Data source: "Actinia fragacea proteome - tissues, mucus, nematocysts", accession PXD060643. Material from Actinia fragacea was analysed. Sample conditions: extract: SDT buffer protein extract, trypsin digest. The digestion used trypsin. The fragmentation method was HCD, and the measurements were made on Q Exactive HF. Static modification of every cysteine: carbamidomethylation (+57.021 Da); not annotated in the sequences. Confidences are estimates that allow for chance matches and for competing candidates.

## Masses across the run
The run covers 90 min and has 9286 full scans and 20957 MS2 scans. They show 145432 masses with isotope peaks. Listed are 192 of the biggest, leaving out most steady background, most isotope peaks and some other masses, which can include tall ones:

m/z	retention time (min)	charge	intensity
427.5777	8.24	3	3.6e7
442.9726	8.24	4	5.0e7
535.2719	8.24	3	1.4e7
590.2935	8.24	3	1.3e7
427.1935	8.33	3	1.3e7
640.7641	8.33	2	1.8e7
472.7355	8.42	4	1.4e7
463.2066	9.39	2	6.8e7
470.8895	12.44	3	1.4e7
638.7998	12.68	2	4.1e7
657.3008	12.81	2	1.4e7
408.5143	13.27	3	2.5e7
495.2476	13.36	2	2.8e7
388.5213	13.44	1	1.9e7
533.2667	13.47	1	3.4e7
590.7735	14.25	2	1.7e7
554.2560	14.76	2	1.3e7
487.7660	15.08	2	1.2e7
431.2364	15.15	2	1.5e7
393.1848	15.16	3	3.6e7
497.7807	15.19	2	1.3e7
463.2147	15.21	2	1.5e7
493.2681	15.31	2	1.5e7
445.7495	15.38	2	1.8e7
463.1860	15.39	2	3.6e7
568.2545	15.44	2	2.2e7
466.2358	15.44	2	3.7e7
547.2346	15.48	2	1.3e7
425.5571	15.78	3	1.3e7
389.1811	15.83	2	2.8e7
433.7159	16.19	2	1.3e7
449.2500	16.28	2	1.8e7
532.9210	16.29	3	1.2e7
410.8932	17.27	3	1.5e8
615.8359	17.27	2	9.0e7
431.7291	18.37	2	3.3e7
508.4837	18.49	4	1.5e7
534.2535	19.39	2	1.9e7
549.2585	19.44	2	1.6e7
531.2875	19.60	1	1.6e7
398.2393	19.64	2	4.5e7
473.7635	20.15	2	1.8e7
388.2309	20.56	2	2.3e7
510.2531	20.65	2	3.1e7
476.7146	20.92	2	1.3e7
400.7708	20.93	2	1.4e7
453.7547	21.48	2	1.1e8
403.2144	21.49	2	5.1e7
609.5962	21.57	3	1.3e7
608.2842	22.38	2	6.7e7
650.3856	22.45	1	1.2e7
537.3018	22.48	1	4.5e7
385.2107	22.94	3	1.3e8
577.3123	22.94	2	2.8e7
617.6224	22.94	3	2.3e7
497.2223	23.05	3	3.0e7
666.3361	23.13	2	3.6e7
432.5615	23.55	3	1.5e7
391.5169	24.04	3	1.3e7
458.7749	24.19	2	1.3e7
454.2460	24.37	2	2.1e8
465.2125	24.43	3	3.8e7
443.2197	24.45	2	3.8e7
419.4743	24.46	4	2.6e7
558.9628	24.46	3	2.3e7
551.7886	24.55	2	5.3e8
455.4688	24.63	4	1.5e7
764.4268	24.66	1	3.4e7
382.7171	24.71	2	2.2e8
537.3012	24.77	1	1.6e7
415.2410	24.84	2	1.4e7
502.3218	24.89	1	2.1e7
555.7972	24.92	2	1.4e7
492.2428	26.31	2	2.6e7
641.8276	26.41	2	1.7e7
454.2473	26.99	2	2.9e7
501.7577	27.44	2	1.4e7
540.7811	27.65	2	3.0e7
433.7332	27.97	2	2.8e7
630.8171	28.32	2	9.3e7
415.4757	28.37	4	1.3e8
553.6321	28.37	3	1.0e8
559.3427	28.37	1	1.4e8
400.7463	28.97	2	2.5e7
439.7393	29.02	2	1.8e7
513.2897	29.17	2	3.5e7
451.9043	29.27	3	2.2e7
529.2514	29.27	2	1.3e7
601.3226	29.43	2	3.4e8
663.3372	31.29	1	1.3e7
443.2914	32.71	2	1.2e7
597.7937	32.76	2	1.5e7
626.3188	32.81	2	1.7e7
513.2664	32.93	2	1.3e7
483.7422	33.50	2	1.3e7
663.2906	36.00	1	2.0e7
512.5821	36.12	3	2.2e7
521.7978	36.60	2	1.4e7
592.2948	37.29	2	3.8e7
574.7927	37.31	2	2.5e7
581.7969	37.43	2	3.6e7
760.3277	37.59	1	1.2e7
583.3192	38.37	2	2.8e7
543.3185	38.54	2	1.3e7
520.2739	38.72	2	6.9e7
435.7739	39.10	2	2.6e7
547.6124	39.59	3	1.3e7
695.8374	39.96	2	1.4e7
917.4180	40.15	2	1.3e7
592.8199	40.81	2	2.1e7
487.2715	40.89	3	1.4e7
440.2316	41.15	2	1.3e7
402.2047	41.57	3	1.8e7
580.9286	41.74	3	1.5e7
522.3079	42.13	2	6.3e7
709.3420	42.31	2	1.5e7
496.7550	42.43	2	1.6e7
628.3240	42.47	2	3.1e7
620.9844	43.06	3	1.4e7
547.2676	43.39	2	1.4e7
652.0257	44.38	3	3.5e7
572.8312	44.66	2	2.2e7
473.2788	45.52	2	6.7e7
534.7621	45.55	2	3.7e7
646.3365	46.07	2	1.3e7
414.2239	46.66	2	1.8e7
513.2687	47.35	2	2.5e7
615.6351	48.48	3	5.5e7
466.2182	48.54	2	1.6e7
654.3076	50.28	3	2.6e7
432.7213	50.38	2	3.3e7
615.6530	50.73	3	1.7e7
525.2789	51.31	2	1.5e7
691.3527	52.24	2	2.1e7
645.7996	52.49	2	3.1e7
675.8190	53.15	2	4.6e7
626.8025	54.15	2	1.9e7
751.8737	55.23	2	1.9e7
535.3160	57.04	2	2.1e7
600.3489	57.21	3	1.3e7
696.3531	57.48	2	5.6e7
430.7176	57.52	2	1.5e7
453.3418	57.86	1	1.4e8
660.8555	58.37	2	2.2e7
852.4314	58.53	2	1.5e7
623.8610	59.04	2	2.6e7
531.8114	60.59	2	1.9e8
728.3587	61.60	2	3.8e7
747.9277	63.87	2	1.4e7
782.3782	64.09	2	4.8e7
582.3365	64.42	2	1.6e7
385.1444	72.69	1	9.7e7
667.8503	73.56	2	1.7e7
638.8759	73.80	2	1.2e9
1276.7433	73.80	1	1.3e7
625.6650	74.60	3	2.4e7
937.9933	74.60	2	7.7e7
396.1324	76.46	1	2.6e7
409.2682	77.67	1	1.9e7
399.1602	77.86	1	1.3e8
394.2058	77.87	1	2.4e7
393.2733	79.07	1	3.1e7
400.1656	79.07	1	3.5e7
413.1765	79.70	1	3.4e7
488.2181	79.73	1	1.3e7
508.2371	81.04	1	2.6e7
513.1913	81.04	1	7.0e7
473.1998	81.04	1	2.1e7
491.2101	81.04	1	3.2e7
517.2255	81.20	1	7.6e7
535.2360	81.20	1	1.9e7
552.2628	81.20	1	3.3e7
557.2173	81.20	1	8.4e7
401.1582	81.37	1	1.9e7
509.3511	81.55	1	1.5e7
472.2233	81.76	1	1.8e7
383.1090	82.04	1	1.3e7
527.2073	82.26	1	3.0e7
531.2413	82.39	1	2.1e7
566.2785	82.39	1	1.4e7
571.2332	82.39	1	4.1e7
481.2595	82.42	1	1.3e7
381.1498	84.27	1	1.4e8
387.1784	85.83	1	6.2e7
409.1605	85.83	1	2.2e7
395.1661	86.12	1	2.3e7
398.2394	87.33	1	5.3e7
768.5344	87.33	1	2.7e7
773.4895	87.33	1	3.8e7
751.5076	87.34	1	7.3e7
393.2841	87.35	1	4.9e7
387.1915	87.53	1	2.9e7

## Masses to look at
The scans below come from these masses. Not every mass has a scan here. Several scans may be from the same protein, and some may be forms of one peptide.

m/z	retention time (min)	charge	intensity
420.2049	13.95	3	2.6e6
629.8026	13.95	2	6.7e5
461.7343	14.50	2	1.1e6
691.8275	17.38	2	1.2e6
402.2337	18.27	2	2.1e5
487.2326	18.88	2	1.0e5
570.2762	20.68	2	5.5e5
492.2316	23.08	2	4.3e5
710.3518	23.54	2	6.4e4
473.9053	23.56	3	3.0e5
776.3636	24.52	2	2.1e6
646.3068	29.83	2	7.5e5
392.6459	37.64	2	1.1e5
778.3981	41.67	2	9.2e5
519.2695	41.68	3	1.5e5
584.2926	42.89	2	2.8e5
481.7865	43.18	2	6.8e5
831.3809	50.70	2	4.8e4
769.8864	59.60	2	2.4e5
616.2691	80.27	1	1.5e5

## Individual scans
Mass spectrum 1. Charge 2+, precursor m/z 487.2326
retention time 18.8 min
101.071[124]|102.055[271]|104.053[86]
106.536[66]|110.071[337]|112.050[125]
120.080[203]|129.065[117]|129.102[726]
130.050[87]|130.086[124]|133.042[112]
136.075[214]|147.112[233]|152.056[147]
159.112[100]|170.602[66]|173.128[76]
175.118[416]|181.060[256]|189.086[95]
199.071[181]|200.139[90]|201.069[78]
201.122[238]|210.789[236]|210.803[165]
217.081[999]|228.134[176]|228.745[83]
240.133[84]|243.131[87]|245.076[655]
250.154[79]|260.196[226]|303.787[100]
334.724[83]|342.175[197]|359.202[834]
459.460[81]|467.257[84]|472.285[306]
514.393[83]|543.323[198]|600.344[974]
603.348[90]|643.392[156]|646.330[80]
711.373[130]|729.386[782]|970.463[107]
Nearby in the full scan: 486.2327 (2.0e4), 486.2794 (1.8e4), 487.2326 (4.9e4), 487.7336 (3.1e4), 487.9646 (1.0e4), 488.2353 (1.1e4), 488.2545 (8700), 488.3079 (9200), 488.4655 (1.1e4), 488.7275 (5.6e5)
Possible sequences:
1. DEEGALPSR	very strong, 98%
Peaks accounted for: 101.071 [internal GA-CO]; 102.055 [E immonium]; 129.065 [internal GA]; 175.118 [y1+]; 217.081 [a2+]; 228.134 [y4-NH3++]; 245.076 [b2+]; 342.175 [y3-NH3+]; 359.202 [y3+]; 472.285 [y4+]; 543.323 [y5+]; 600.344 [y6+]; 711.373 [y7-H2O+]; 729.386 [y7+]

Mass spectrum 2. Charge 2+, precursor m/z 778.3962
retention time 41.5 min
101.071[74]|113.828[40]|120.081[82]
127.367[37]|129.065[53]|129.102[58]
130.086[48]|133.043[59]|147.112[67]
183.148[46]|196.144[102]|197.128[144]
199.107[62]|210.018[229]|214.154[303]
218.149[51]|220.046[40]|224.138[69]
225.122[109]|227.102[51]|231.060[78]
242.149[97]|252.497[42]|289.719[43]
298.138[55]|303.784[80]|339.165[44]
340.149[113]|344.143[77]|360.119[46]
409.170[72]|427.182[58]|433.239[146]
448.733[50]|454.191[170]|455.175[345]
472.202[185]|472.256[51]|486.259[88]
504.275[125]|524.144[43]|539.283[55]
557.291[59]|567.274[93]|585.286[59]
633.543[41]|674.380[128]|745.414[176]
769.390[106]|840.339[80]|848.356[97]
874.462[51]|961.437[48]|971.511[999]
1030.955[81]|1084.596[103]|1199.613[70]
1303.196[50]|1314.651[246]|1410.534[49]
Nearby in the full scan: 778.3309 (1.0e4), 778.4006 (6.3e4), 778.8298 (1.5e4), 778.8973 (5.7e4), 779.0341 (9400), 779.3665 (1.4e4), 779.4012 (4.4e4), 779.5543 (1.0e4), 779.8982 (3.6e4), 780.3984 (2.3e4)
Possible sequences:
1. QIDDLPEAGIASQAK	strong, 90%
Peaks accounted for: 101.071 [a1+]; 129.065 [internal AG]; 129.102 [y1-H2O+]; 130.086 [y1-NH3+]; 147.112 [y1+]; 199.107 [internal PE-CO]; 214.154 [a2+]; 218.149 [y2+]; 224.138 [b2-H2O+]; 225.122 [b2-NH3+]; 227.102 [internal PE]; 231.060 [internal DD]; 242.149 [b2+]; 298.138 [internal PEA]; 339.165 [b3-H2O+]; 340.149 [b3-NH3+]; 344.143 [internal IDD]; 433.239 [y4+]; 454.191 [b4-H2O+]; 455.175 [b4-NH3+]; 472.202 [b4+]; 486.259 [y10++]; 504.275 [y5+]; 539.283 [internal PEAGIA]; 557.291 [a5+]; 567.274 [b5-H2O+]; 585.286 [b5+]; 674.380 [y7+]; 745.414 [y8+]; 769.390 [precursor-H2O++]; 874.462 [y9+]; 971.511 [y10+]; 1084.596 [y11+]; 1199.613 [y12+]; 1314.651 [y13+]

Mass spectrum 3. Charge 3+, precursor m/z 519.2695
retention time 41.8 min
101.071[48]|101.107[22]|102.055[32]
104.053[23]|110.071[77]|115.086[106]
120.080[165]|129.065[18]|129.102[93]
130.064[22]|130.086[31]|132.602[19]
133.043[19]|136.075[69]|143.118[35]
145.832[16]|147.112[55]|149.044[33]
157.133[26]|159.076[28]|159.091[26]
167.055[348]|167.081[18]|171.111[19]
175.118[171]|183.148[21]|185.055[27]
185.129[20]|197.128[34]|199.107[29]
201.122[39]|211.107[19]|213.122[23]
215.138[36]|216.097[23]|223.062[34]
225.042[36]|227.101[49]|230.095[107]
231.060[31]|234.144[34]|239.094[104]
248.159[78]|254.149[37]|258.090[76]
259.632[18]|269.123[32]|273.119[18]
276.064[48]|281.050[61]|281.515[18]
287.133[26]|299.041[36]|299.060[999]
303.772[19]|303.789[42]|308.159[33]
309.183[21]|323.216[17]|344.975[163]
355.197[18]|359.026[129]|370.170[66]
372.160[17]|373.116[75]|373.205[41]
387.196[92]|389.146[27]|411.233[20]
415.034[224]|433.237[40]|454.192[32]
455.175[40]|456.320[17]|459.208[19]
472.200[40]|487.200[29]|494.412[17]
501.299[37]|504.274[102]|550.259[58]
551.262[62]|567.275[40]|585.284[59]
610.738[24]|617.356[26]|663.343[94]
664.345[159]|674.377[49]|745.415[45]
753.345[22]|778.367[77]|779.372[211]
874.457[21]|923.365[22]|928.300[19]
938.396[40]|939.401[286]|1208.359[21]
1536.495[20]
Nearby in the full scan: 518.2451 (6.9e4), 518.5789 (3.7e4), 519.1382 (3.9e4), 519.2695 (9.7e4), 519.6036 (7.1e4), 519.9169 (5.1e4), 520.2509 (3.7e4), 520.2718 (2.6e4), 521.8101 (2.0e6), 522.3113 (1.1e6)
The same neutral mass as scan 2, at another charge and at about the same time. Recurring here: that scan's b4+, b5+, y1+, y4+, y5+, y7+, y8+ and y9+.
Possible sequences:
1. QIDDLPEAGIASQAK	strong, 90%
Peaks accounted for: 101.071 [a1+]; 101.107 [K immonium]; 102.055 [E immonium]; 129.102 [y1-H2O+]; 130.086 [y1-NH3+]; 147.112 [y1+]; 201.122 [y2-NH3+]; 309.183 [y6++]; 433.237 [y4+]; 454.192 [b4-H2O+]; 455.175 [b4-NH3+]; 472.200 [b4+]; 504.274 [y5+]; 567.275 [b5-H2O+]; 585.284 [b5+]; 617.356 [y6+]; 674.377 [y7+]; 745.415 [y8+]; 874.457 [y9+]

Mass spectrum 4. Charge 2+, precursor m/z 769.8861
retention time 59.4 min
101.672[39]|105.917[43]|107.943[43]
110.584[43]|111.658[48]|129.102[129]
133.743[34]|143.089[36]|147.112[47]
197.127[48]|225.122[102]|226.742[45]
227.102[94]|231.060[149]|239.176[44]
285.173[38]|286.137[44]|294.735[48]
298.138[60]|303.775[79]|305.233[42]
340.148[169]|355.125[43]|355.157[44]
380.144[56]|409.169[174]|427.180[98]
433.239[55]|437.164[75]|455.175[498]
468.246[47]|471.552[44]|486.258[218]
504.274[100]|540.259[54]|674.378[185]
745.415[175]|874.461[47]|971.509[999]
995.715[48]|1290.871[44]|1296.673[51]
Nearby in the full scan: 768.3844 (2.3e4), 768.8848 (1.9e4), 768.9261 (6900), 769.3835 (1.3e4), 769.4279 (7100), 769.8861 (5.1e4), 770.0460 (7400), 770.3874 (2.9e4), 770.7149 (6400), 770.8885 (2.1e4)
Compared with scan 2, the neutral mass is about 17.02 Da lighter. Recurring here: that scan's y1+, y4+, y5+, y7+, y8+, y9+, y10+ and y10++. Shifted by that mass: that scan's b2+ to 225.122, b4+ to 455.175.
Possible sequences:
1. (-17.03)-QIDDLPEAGIASQAK	very strong, 99%
Peaks accounted for: 129.102 [y1-H2O+]; 147.112 [y1+]; 197.127 [a2+]; 225.122 [b2+]; 227.102 [internal PE]; 231.060 [internal DD]; 298.138 [internal PEA]; 340.148 [b3+]; 355.157 [internal PEAG]; 427.180 [a4+]; 433.239 [y4+]; 437.164 [b4-H2O+]; 455.175 [b4+]; 486.258 [y10++]; 504.274 [y5+]; 674.378 [y7+]; 745.415 [y8+]; 874.461 [y9+]; 971.509 [y10+]

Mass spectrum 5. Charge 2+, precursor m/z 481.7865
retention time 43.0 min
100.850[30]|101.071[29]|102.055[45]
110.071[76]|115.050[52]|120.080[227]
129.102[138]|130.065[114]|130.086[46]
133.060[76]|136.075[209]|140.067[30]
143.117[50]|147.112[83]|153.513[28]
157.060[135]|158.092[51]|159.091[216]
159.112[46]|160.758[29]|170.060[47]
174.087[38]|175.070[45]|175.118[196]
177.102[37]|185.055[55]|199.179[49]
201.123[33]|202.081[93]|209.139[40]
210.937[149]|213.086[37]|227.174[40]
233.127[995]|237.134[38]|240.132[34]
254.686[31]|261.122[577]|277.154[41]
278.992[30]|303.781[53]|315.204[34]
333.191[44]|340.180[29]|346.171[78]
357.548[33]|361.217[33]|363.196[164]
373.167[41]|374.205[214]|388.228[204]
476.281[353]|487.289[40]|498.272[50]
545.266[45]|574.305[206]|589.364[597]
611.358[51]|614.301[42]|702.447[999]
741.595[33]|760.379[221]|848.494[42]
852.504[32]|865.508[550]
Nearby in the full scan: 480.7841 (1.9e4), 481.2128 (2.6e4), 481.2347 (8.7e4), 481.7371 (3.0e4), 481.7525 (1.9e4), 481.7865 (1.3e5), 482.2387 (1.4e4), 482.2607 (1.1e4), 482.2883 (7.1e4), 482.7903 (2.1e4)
Possible sequences:
1. M(+15.99)LLLKNSK	very weak, 30%
Peaks accounted for: 129.102 [y1-H2O+]; 130.086 [y1-NH3+]; 147.112 [y1+]; 174.087 [internal NS-CO]; 199.179 [internal LL-CO]; 202.081 [internal NS]; 227.174 [internal LL]; 233.127 [a2+]; 261.122 [b2+]; 374.205 [b3+]; 476.281 [y4+]; 487.289 [b4+]; 589.364 [y5+]; 702.447 [y6+]

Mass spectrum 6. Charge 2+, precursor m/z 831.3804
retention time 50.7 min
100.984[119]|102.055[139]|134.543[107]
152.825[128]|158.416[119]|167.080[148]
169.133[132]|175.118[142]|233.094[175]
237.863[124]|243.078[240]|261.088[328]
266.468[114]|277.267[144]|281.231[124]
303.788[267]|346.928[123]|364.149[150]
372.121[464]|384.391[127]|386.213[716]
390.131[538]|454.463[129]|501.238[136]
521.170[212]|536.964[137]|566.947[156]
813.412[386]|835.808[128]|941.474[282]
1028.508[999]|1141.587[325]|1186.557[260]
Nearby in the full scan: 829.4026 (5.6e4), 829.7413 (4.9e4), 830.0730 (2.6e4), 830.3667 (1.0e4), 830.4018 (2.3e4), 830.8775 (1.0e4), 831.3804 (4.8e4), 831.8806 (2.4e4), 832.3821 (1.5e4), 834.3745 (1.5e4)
Possible sequences:
1. EMEMISQALQN(+0.98)PNR	very strong, 98%
Peaks accounted for: 102.055 [a1+]; 175.118 [y1+]; 233.094 [a2+]; 243.078 [b2-H2O+]; 261.088 [b2+]; 372.121 [b3-H2O+]; 386.213 [y3+]; 390.131 [b3+]; 501.238 [y4+]; 521.170 [b4+]; 813.412 [y7+]; 941.474 [y8+]; 1028.508 [y9+]; 1141.587 [y10+]

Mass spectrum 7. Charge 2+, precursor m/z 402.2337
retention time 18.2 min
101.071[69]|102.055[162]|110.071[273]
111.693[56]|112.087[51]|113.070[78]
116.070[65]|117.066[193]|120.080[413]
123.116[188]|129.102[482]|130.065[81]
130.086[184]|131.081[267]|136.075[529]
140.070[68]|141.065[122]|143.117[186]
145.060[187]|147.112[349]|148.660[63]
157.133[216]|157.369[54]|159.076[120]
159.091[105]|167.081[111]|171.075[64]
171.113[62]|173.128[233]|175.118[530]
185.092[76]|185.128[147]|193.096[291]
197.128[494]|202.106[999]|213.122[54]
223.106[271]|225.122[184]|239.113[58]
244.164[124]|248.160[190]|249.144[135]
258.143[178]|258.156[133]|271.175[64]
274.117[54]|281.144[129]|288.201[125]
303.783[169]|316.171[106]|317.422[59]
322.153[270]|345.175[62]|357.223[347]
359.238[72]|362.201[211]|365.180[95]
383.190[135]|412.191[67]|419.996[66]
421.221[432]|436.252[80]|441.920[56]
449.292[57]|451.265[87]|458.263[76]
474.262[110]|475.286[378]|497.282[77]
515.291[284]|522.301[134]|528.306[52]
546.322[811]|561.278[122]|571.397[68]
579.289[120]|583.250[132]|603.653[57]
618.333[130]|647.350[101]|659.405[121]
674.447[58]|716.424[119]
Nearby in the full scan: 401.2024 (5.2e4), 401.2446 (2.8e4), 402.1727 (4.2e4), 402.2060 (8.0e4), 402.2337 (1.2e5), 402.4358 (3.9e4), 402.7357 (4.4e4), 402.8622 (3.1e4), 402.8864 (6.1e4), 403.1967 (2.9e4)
Possible sequences:
1. SGLALNTK	very strong, 99%
Peaks accounted for: 117.066 [a2+]; 129.102 [y1-H2O+]; 130.086 [y1-NH3+]; 145.060 [b2+]; 147.112 [y1+]; 248.160 [y2+]; 258.143 [b3+]; 345.175 [y3-NH3+]; 362.201 [y3+]; 458.263 [y4-NH3+]; 475.286 [y4+]; 528.306 [y5-H2O+]; 546.322 [y5+]; 659.405 [y6+]; 716.424 [y7+]

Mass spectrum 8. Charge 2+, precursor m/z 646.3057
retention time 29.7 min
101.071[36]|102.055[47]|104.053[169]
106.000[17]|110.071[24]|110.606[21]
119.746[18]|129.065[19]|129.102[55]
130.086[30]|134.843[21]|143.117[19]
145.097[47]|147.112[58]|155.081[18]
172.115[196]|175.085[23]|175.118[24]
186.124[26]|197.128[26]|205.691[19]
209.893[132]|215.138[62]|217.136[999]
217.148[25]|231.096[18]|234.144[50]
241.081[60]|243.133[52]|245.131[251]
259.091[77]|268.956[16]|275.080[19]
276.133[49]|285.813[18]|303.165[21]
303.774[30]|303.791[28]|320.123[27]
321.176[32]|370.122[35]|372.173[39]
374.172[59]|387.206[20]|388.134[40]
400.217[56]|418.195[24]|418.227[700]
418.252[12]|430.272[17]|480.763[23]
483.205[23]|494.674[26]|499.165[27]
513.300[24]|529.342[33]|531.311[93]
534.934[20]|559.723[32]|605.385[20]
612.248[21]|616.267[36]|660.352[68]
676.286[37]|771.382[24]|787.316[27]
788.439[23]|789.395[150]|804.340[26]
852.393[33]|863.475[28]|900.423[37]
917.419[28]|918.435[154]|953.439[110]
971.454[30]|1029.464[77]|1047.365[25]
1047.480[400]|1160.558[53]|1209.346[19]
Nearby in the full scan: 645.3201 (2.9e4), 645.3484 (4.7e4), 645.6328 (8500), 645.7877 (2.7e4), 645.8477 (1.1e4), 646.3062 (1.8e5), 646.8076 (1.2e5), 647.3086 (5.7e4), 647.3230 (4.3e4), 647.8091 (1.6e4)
Possible sequences:
1. MIEEEELPSSK	very strong, 99%
Peaks accounted for: 102.055 [E immonium]; 104.053 [M immonium]; 129.102 [y1-H2O+]; 130.086 [y1-NH3+]; 147.112 [y1+]; 215.138 [internal IE-CO]; 217.136 [a2+]; 231.096 [internal EE-CO]; 234.144 [y2+]; 241.081 [internal EE-H2O]; 243.133 [internal IE]; 245.131 [b2+]; 259.091 [internal EE]; 303.165 [y3-H2O+]; 321.176 [y3+]; 370.122 [internal EEE-H2O]; 372.173 [internal IEE]; 374.172 [b3+]; 388.134 [internal EEE]; 400.217 [y4-H2O+]; 418.227 [y4+]; 513.300 [y5-H2O+]; 531.311 [y5+]; 660.352 [y6+]; 771.382 [y7-H2O+]; 789.395 [y7+]; 900.423 [y8-H2O+]; 918.435 [y8+]; 1029.464 [y9-H2O+]; 1047.480 [y9+]; 1160.558 [y10+]

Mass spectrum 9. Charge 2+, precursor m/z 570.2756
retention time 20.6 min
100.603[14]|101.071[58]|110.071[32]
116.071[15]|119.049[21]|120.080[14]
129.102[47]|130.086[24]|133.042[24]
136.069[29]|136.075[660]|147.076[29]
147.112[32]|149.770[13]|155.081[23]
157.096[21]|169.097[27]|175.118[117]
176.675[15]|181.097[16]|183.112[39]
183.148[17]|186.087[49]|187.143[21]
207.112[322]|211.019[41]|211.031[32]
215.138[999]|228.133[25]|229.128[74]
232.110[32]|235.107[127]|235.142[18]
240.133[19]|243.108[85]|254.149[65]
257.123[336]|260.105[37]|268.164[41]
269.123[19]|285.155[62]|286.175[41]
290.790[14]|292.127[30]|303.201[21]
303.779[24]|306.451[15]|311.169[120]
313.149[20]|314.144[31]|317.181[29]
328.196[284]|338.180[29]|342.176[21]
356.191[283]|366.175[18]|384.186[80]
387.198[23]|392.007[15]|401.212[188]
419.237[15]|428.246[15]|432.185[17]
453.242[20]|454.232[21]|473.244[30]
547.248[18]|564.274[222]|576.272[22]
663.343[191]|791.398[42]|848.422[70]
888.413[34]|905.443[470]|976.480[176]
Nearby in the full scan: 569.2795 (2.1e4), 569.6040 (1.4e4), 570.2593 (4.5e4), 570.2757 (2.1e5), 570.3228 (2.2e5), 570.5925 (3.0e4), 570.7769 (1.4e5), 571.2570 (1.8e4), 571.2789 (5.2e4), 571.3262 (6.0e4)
Possible sequences:
1. YAGGQVYPER	very strong, 99%
Peaks accounted for: 101.071 [Q immonium]; 136.075 [Y immonium]; 175.118 [y1+]; 186.087 [internal GQ]; 207.112 [a2+]; 228.133 [internal QV]; 235.107 [b2+]; 243.108 [internal GGQ]; 285.155 [internal GQV]; 292.127 [b3+]; 314.144 [internal AGGQ]; 342.176 [internal GGQV]; 384.186 [y3-NH3+]; 387.198 [y6-H2O++]; 401.212 [y3+]; 547.248 [y4-NH3+]; 564.274 [y4+]; 576.272 [b6+]; 663.343 [y5+]; 791.398 [y6+]; 848.422 [y7+]; 888.413 [y8-NH3+]; 905.443 [y8+]; 976.480 [y9+]

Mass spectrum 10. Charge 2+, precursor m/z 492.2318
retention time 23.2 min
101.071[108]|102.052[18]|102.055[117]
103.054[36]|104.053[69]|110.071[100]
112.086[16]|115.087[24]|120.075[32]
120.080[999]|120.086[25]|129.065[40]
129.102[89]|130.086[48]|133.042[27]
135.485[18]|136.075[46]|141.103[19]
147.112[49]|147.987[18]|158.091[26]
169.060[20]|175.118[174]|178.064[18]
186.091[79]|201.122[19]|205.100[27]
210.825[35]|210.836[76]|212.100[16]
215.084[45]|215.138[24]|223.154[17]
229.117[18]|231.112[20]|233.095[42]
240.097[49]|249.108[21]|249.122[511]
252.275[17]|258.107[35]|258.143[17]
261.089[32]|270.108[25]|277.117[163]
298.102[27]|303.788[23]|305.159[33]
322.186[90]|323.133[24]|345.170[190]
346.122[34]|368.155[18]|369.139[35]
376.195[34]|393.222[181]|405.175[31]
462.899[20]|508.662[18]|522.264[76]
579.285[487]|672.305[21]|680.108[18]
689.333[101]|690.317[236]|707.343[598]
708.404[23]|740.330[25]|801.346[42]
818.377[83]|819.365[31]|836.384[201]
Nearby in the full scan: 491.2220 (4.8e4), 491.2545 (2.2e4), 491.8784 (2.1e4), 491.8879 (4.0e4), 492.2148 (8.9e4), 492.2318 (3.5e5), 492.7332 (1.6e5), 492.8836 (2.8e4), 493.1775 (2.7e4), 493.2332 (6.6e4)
Possible sequences:
1. FEQGEAFR	very strong, 99%
Peaks accounted for: 101.071 [Q immonium]; 102.055 [E immonium]; 112.086 [R-NH3 immonium]; 120.080 [F immonium]; 158.091 [y1-NH3+]; 175.118 [y1+]; 240.097 [internal EQ-H2O]; 249.122 [a2+]; 258.107 [internal EQ]; 277.117 [b2+]; 305.159 [y2-NH3+]; 322.186 [y2+]; 345.170 [y6-H2O++]; 376.195 [y3-NH3+]; 393.222 [y3+]; 405.175 [b3+]; 522.264 [y4+]; 579.285 [y5+]; 689.333 [y6-H2O+]; 690.317 [y6-NH3+]; 707.343 [y6+]; 818.377 [y7-H2O+]; 819.365 [y7-NH3+]; 836.384 [y7+]

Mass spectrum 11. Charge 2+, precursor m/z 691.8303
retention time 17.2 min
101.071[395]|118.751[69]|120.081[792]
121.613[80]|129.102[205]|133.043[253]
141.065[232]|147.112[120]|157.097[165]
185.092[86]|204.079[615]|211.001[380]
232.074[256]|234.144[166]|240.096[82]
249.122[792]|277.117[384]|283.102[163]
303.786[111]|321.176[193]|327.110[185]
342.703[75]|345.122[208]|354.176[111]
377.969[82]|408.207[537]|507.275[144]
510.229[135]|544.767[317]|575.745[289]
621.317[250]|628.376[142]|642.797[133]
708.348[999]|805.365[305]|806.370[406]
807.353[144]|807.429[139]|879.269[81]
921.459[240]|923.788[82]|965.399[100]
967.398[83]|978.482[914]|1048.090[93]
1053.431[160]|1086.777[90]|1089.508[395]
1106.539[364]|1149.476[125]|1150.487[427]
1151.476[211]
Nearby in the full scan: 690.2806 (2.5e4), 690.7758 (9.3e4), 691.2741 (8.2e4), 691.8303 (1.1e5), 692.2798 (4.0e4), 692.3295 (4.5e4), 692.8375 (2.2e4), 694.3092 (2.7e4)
Possible sequences:
1. FEQGNVSNVSSSK	very strong, 99%
Peaks accounted for: 101.071 [Q immonium]; 120.081 [F immonium]; 129.102 [y1-H2O+]; 147.112 [y1+]; 234.144 [y2+]; 249.122 [a2+]; 277.117 [b2+]; 321.176 [y3+]; 408.207 [y4+]; 507.275 [y5+]; 544.767 [y11-H2O++]; 621.317 [y6+]; 708.348 [y7+]; 921.459 [y9+]; 978.482 [y10+]; 1089.508 [y11-NH3+]; 1106.539 [y11+]

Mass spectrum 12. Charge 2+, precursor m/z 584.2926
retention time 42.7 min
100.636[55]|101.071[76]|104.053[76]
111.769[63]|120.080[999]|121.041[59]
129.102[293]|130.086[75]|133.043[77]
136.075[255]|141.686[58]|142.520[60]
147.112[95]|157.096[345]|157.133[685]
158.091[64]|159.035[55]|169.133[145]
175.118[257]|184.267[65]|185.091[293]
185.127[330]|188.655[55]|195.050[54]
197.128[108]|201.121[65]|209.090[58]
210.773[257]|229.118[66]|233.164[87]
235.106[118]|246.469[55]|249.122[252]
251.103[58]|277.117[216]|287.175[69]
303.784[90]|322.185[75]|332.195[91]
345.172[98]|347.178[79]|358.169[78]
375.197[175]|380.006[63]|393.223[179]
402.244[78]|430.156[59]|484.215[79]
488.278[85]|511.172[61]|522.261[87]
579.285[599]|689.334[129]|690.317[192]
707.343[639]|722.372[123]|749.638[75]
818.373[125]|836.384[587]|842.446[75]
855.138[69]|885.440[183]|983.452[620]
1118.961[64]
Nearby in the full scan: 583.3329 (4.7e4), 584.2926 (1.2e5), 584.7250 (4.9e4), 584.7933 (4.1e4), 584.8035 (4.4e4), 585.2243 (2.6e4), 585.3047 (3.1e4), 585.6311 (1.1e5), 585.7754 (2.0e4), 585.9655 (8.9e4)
Compared with scan 10, this peptide measures about 184.12 Da heavier. The peaks in common include that scan's y1+, y2+, y3+, y4+, y5+, y6+ and y7+.
Possible sequences:
1. ALFEQGEAFR	very strong, 99%
Peaks accounted for: 101.071 [Q immonium]; 120.080 [F immonium]; 157.133 [a2+]; 158.091 [y1-NH3+]; 175.118 [y1+]; 185.127 [b2+]; 249.122 [internal FE-CO]; 277.117 [internal FE]; 322.185 [y2+]; 332.195 [b3+]; 345.172 [y6-H2O++]; 393.223 [y3+]; 522.261 [y4+]; 579.285 [y5+]; 689.334 [y6-H2O+]; 690.317 [y6-NH3+]; 707.343 [y6+]; 818.373 [y7-H2O+]; 836.384 [y7+]; 983.452 [y8+]

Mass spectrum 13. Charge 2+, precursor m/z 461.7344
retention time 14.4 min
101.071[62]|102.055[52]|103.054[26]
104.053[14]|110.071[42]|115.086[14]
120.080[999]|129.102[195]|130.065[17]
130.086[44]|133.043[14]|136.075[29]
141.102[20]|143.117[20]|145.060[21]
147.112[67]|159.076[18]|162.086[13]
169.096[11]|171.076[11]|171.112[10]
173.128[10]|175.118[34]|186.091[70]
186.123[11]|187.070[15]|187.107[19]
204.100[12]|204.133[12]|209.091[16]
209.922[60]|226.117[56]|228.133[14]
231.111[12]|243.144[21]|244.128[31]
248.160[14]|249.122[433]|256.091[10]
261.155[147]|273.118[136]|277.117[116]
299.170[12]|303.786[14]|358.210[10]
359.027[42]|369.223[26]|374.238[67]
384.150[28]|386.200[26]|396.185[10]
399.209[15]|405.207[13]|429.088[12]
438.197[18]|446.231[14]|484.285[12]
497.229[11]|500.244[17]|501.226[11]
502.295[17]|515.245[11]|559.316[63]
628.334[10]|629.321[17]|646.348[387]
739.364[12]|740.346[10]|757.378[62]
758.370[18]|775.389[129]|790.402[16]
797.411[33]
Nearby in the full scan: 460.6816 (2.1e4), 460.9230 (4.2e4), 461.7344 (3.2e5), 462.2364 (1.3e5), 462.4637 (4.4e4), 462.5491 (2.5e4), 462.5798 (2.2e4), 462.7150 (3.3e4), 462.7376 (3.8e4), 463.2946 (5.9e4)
Possible sequences:
1. FESGQLNK	very strong, 99%
Peaks accounted for: 101.071 [Q immonium]; 102.055 [E immonium]; 120.080 [F immonium]; 129.102 [y1-H2O+]; 130.086 [y1-NH3+]; 145.060 [internal SG]; 147.112 [y1+]; 228.133 [internal LN]; 243.144 [y2-H2O+]; 244.128 [y2-NH3+]; 249.122 [a2+]; 261.155 [y2+]; 273.118 [internal SGQ]; 277.117 [b2+]; 299.170 [internal GQL]; 374.238 [y3+]; 386.200 [internal SGQL]; 484.285 [y4-H2O+]; 502.295 [y4+]; 559.316 [y5+]; 628.334 [y6-H2O+]; 629.321 [y6-NH3+]; 646.348 [y6+]; 757.378 [y7-H2O+]; 758.370 [y7-NH3+]; 775.389 [y7+]

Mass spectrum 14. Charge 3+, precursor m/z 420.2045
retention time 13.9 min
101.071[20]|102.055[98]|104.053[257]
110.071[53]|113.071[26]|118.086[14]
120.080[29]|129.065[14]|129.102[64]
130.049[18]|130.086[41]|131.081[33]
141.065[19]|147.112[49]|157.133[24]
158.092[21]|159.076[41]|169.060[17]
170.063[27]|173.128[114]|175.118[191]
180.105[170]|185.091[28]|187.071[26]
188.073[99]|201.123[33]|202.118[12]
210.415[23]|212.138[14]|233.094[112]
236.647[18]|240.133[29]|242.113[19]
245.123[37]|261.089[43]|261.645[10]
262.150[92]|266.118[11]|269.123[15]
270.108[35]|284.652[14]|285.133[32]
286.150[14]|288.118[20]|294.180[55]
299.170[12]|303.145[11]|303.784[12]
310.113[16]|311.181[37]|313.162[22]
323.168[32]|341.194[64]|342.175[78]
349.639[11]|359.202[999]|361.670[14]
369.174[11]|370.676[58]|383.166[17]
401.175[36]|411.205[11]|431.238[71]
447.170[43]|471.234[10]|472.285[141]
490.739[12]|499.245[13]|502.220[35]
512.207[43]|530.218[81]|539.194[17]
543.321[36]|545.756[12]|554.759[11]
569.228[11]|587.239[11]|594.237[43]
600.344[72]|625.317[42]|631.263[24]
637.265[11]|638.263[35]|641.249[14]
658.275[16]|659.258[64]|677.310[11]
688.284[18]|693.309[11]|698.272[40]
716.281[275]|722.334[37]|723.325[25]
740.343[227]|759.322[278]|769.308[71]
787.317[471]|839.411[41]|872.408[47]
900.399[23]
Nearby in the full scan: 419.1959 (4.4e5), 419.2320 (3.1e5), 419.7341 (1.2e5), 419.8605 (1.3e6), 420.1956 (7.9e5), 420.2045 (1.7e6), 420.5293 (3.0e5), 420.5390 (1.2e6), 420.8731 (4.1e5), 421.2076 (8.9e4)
Relative to scan 1, the neutral mass is about 285.14 Da heavier. The peaks in common include that scan's y1+, y3+, y4+, y5+ and y6+. Shifted by that mass: that scan's b2+ to 530.218 (b4+ here).
Possible sequences:
1. ERDEEGALPSR	very strong, 99%
Peaks accounted for: 101.071 [internal GA-CO]; 102.055 [a1+]; 129.065 [internal GA]; 158.092 [y1-NH3+]; 159.076 [internal EG-CO]; 169.060 [internal EG-H2O]; 175.118 [y1+]; 180.105 [y3++]; 185.091 [internal PS]; 187.071 [internal EG]; 236.647 [y4++]; 245.123 [y2-NH3+]; 262.150 [y2+]; 269.123 [b2-NH3+]; 286.150 [b2+]; 341.194 [y3-H2O+]; 342.175 [y3-NH3+]; 349.639 [b6-H2O++]; 359.202 [y3+]; 383.166 [b3-H2O+]; 401.175 [b3+]; 472.285 [y4+]; 502.220 [a4+]; 512.207 [b4-H2O+]; 530.218 [b4+]; 543.321 [y5+]; 600.344 [y6+]; 631.263 [a5+]; 641.249 [b5-H2O+]; 659.258 [b5+]; 688.284 [a6+]; 698.272 [b6-H2O+]; 716.281 [b6+]; 759.322 [a7+]; 769.308 [b7-H2O+]; 787.317 [b7+]; 872.408 [a8+]; 900.399 [b8+]

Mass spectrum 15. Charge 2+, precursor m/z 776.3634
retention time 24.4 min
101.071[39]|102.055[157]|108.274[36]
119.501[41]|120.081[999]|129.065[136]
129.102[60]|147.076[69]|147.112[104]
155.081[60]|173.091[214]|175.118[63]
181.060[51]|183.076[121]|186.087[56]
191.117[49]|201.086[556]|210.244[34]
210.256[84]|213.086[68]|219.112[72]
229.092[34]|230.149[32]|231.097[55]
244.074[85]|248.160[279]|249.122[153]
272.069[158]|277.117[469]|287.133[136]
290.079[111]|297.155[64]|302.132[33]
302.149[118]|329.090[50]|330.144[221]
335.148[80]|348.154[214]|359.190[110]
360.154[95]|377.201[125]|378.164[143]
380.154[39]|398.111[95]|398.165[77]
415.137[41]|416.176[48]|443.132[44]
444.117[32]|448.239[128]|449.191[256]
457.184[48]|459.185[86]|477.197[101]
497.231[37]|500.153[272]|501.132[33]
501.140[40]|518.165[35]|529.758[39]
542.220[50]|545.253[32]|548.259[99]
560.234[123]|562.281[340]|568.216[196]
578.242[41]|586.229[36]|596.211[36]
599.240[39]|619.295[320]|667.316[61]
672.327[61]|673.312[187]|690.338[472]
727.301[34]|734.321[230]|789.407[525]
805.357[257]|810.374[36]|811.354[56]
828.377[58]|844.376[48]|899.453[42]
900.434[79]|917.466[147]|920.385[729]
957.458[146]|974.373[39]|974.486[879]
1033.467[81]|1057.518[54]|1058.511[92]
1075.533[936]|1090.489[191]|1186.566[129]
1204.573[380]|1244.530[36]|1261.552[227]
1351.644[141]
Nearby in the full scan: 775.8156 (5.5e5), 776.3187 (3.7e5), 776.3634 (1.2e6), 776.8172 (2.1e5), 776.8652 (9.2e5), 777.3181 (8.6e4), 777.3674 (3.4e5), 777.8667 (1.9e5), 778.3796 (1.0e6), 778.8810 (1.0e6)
Possible sequences:
1. EAFETGQVQNAETK	very strong, 99%
Peaks accounted for: 101.071 [Q immonium]; 102.055 [a1+]; 120.081 [F immonium]; 129.102 [y1-H2O+]; 147.112 [y1+]; 173.091 [a2+]; 183.076 [b2-H2O+]; 186.087 [internal GQ]; 191.117 [internal AF-CO]; 201.086 [b2+]; 213.086 [internal ET-H2O]; 219.112 [internal AF]; 230.149 [y2-H2O+]; 231.097 [internal ET]; 248.160 [y2+]; 249.122 [internal FE-CO]; 277.117 [internal FE]; 287.133 [internal TGQ]; 302.132 [internal AET]; 330.144 [b3-H2O+]; 348.154 [b3+]; 359.190 [y3-H2O+]; 360.154 [internal FET-H2O]; 377.201 [y3+]; 378.164 [internal FET]; 416.176 [internal ETGQ]; 448.239 [y4+]; 459.185 [b4-H2O+]; 477.197 [b4+]; 529.758 [y10-NH3++]; 545.253 [y5-NH3+]; 560.234 [b5-H2O+]; 562.281 [y5+]; 578.242 [b5+]; 667.316 [y12-H2O++]; 672.327 [y6-H2O+]; 673.312 [y6-NH3+]; 690.338 [y6+]; 789.407 [y7+]; 844.376 [b8-H2O+]; 899.453 [y8-H2O+]; 900.434 [y8-NH3+]; 917.466 [y8+]; 957.458 [y9-NH3+]; 974.486 [y9+]; 1057.518 [y10-H2O+]; 1058.511 [y10-NH3+]; 1075.533 [y10+]; 1186.566 [y11-H2O+]; 1204.573 [y11+]; 1351.644 [y12+]
Looks chimeric with: ECGNGIDADAVNCR/2 at m/z 775.82, with 175.118 [y1+]; 290.079 [b2+]; 335.148 [y2+]; 449.191 [y3+]; 518.165 [b5+]; 548.259 [y4+]; 619.295 [y5+]; 734.321 [y6+]; 805.357 [y7+]; 920.385 [y8+]; 1033.467 [y9+]; 1090.489 [y10+]; 1261.552 [y12+]

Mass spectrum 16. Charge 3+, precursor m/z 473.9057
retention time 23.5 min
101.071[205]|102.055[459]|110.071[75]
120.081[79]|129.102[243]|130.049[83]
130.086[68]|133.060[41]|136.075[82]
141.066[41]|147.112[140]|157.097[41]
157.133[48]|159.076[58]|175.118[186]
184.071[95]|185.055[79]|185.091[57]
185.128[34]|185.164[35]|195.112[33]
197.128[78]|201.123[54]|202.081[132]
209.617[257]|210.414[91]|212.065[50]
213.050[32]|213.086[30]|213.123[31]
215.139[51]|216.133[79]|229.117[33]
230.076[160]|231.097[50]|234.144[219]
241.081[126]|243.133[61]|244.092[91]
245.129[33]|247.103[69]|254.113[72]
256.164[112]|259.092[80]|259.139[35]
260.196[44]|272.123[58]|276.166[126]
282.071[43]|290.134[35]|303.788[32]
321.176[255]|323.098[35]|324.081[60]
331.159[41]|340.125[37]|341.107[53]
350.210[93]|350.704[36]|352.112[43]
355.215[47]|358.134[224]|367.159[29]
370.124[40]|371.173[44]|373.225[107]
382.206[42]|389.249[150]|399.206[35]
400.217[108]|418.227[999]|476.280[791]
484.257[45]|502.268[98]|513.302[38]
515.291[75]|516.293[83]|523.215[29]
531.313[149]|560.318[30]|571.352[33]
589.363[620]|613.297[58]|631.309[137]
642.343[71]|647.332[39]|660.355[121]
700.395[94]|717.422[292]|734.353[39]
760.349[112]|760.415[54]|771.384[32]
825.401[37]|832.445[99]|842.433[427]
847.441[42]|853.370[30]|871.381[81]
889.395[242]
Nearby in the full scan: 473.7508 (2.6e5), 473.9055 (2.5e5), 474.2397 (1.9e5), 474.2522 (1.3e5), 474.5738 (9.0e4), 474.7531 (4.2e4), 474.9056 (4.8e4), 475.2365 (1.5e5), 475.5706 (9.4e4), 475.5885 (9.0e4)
Relative to scan 8, this peptide measures about 128.10 Da heavier. Shared peaks include scan 8's y1+, y2+, y3+, y4+, y5+ and y6+. Shifted by that mass: scan 8's b2+ to 373.225 (b3+ here), b3+ to 502.268 (b4+ here).
Possible sequences:
1. KMIEEEELPSSK	very strong, 99%
Peaks accounted for: 102.055 [E immonium]; 129.102 [y1-H2O+]; 130.086 [y1-NH3+]; 147.112 [y1+]; 209.617 [y4++]; 216.133 [y2-H2O+]; 234.144 [y2+]; 254.113 [internal PSS-H2O]; 272.123 [internal PSS]; 321.176 [y3+]; 355.215 [b3-H2O+]; 373.225 [b3+]; 400.217 [y4-H2O+]; 418.227 [y4+]; 484.257 [b4-H2O+]; 502.268 [b4+]; 513.302 [y5-H2O+]; 531.313 [y5+]; 613.297 [b5-H2O+]; 631.309 [b5+]; 642.343 [y6-H2O+]; 660.355 [y6+]; 760.349 [b6+]; 771.384 [y7-H2O+]; 871.381 [b7-H2O+]; 889.395 [b7+]

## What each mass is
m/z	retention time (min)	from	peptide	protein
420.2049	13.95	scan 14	ERDEEGALPSR	Uncharacterized protein LOC116287130 isoform X1 (A0A6P8HAV6)
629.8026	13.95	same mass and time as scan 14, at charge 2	ERDEEGALPSR	Uncharacterized protein LOC116287130 isoform X1 (A0A6P8HAV6)
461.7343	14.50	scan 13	FESGQLNK	Uncharacterized protein LOC116287130 isoform X1 (A0A6P8HAV6)
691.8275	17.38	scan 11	FEQGNVSNVSSSK	Uncharacterized protein LOC116287130 isoform X1 (A0A6P8HAV6)
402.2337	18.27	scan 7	SGLALNTK	Uncharacterized protein LOC116287130 isoform X1 (A0A6P8HAV6)
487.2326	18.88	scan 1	DEEGALPSR	Uncharacterized protein LOC116287130 isoform X1 (A0A6P8HAV6)
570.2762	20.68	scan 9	YAGGQVYPER	thioredoxin-dependent peroxiredoxin (A0A6P8IL11)
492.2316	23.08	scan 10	FEQGEAFR	Uncharacterized protein LOC116287130 isoform X1 (A0A6P8HAV6)
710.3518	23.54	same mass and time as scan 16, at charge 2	KMIEEEELPSSK	Uncharacterized protein LOC116287130 isoform X1 (A0A6P8HAV6)
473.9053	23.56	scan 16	KMIEEEELPSSK	Uncharacterized protein LOC116287130 isoform X1 (A0A6P8HAV6)
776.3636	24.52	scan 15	EAFETGQVQNAETK	Uncharacterized protein LOC116287130 isoform X1 (A0A6P8HAV6)
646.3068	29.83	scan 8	MIEEEELPSSK	Uncharacterized protein LOC116287130 isoform X1 (A0A6P8HAV6)
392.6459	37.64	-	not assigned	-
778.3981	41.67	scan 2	QIDDLPEAGIASQAK	Uncharacterized protein LOC116287130 isoform X1 (A0A6P8HAV6)
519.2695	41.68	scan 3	QIDDLPEAGIASQAK	Uncharacterized protein LOC116287130 isoform X1 (A0A6P8HAV6)
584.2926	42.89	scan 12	ALFEQGEAFR	Uncharacterized protein LOC116287130 isoform X1 (A0A6P8HAV6)
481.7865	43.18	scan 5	M(+15.99)LLLKNSK (only a guess)	Alpha-N-acetylglucosaminidase (A0A6P8IWN3), if the peptide is right
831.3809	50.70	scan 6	EMEMISQALQN(+0.98)PNR	Uncharacterized protein LOC116287130 isoform X1 (A0A6P8HAV6)
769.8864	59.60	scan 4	(-17.03)-QIDDLPEAGIASQAK	Uncharacterized protein LOC116287130 isoform X1 (A0A6P8HAV6)
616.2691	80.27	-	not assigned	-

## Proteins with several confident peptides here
- Scans 1, 2, 3, 4, 6, 7, 8, 10, 11, 12, 13, 14, 15 and 16: 12 peptides of Uncharacterized protein LOC116287130 isoform X1 (LOC116287130, A0A6P8HAV6, Actinia tenebrosa). These scans cover residues 112-126, 158-171, 182-189, 192-215, 255-264, 404-417, 483-490 and 526-537 of its 892 residues.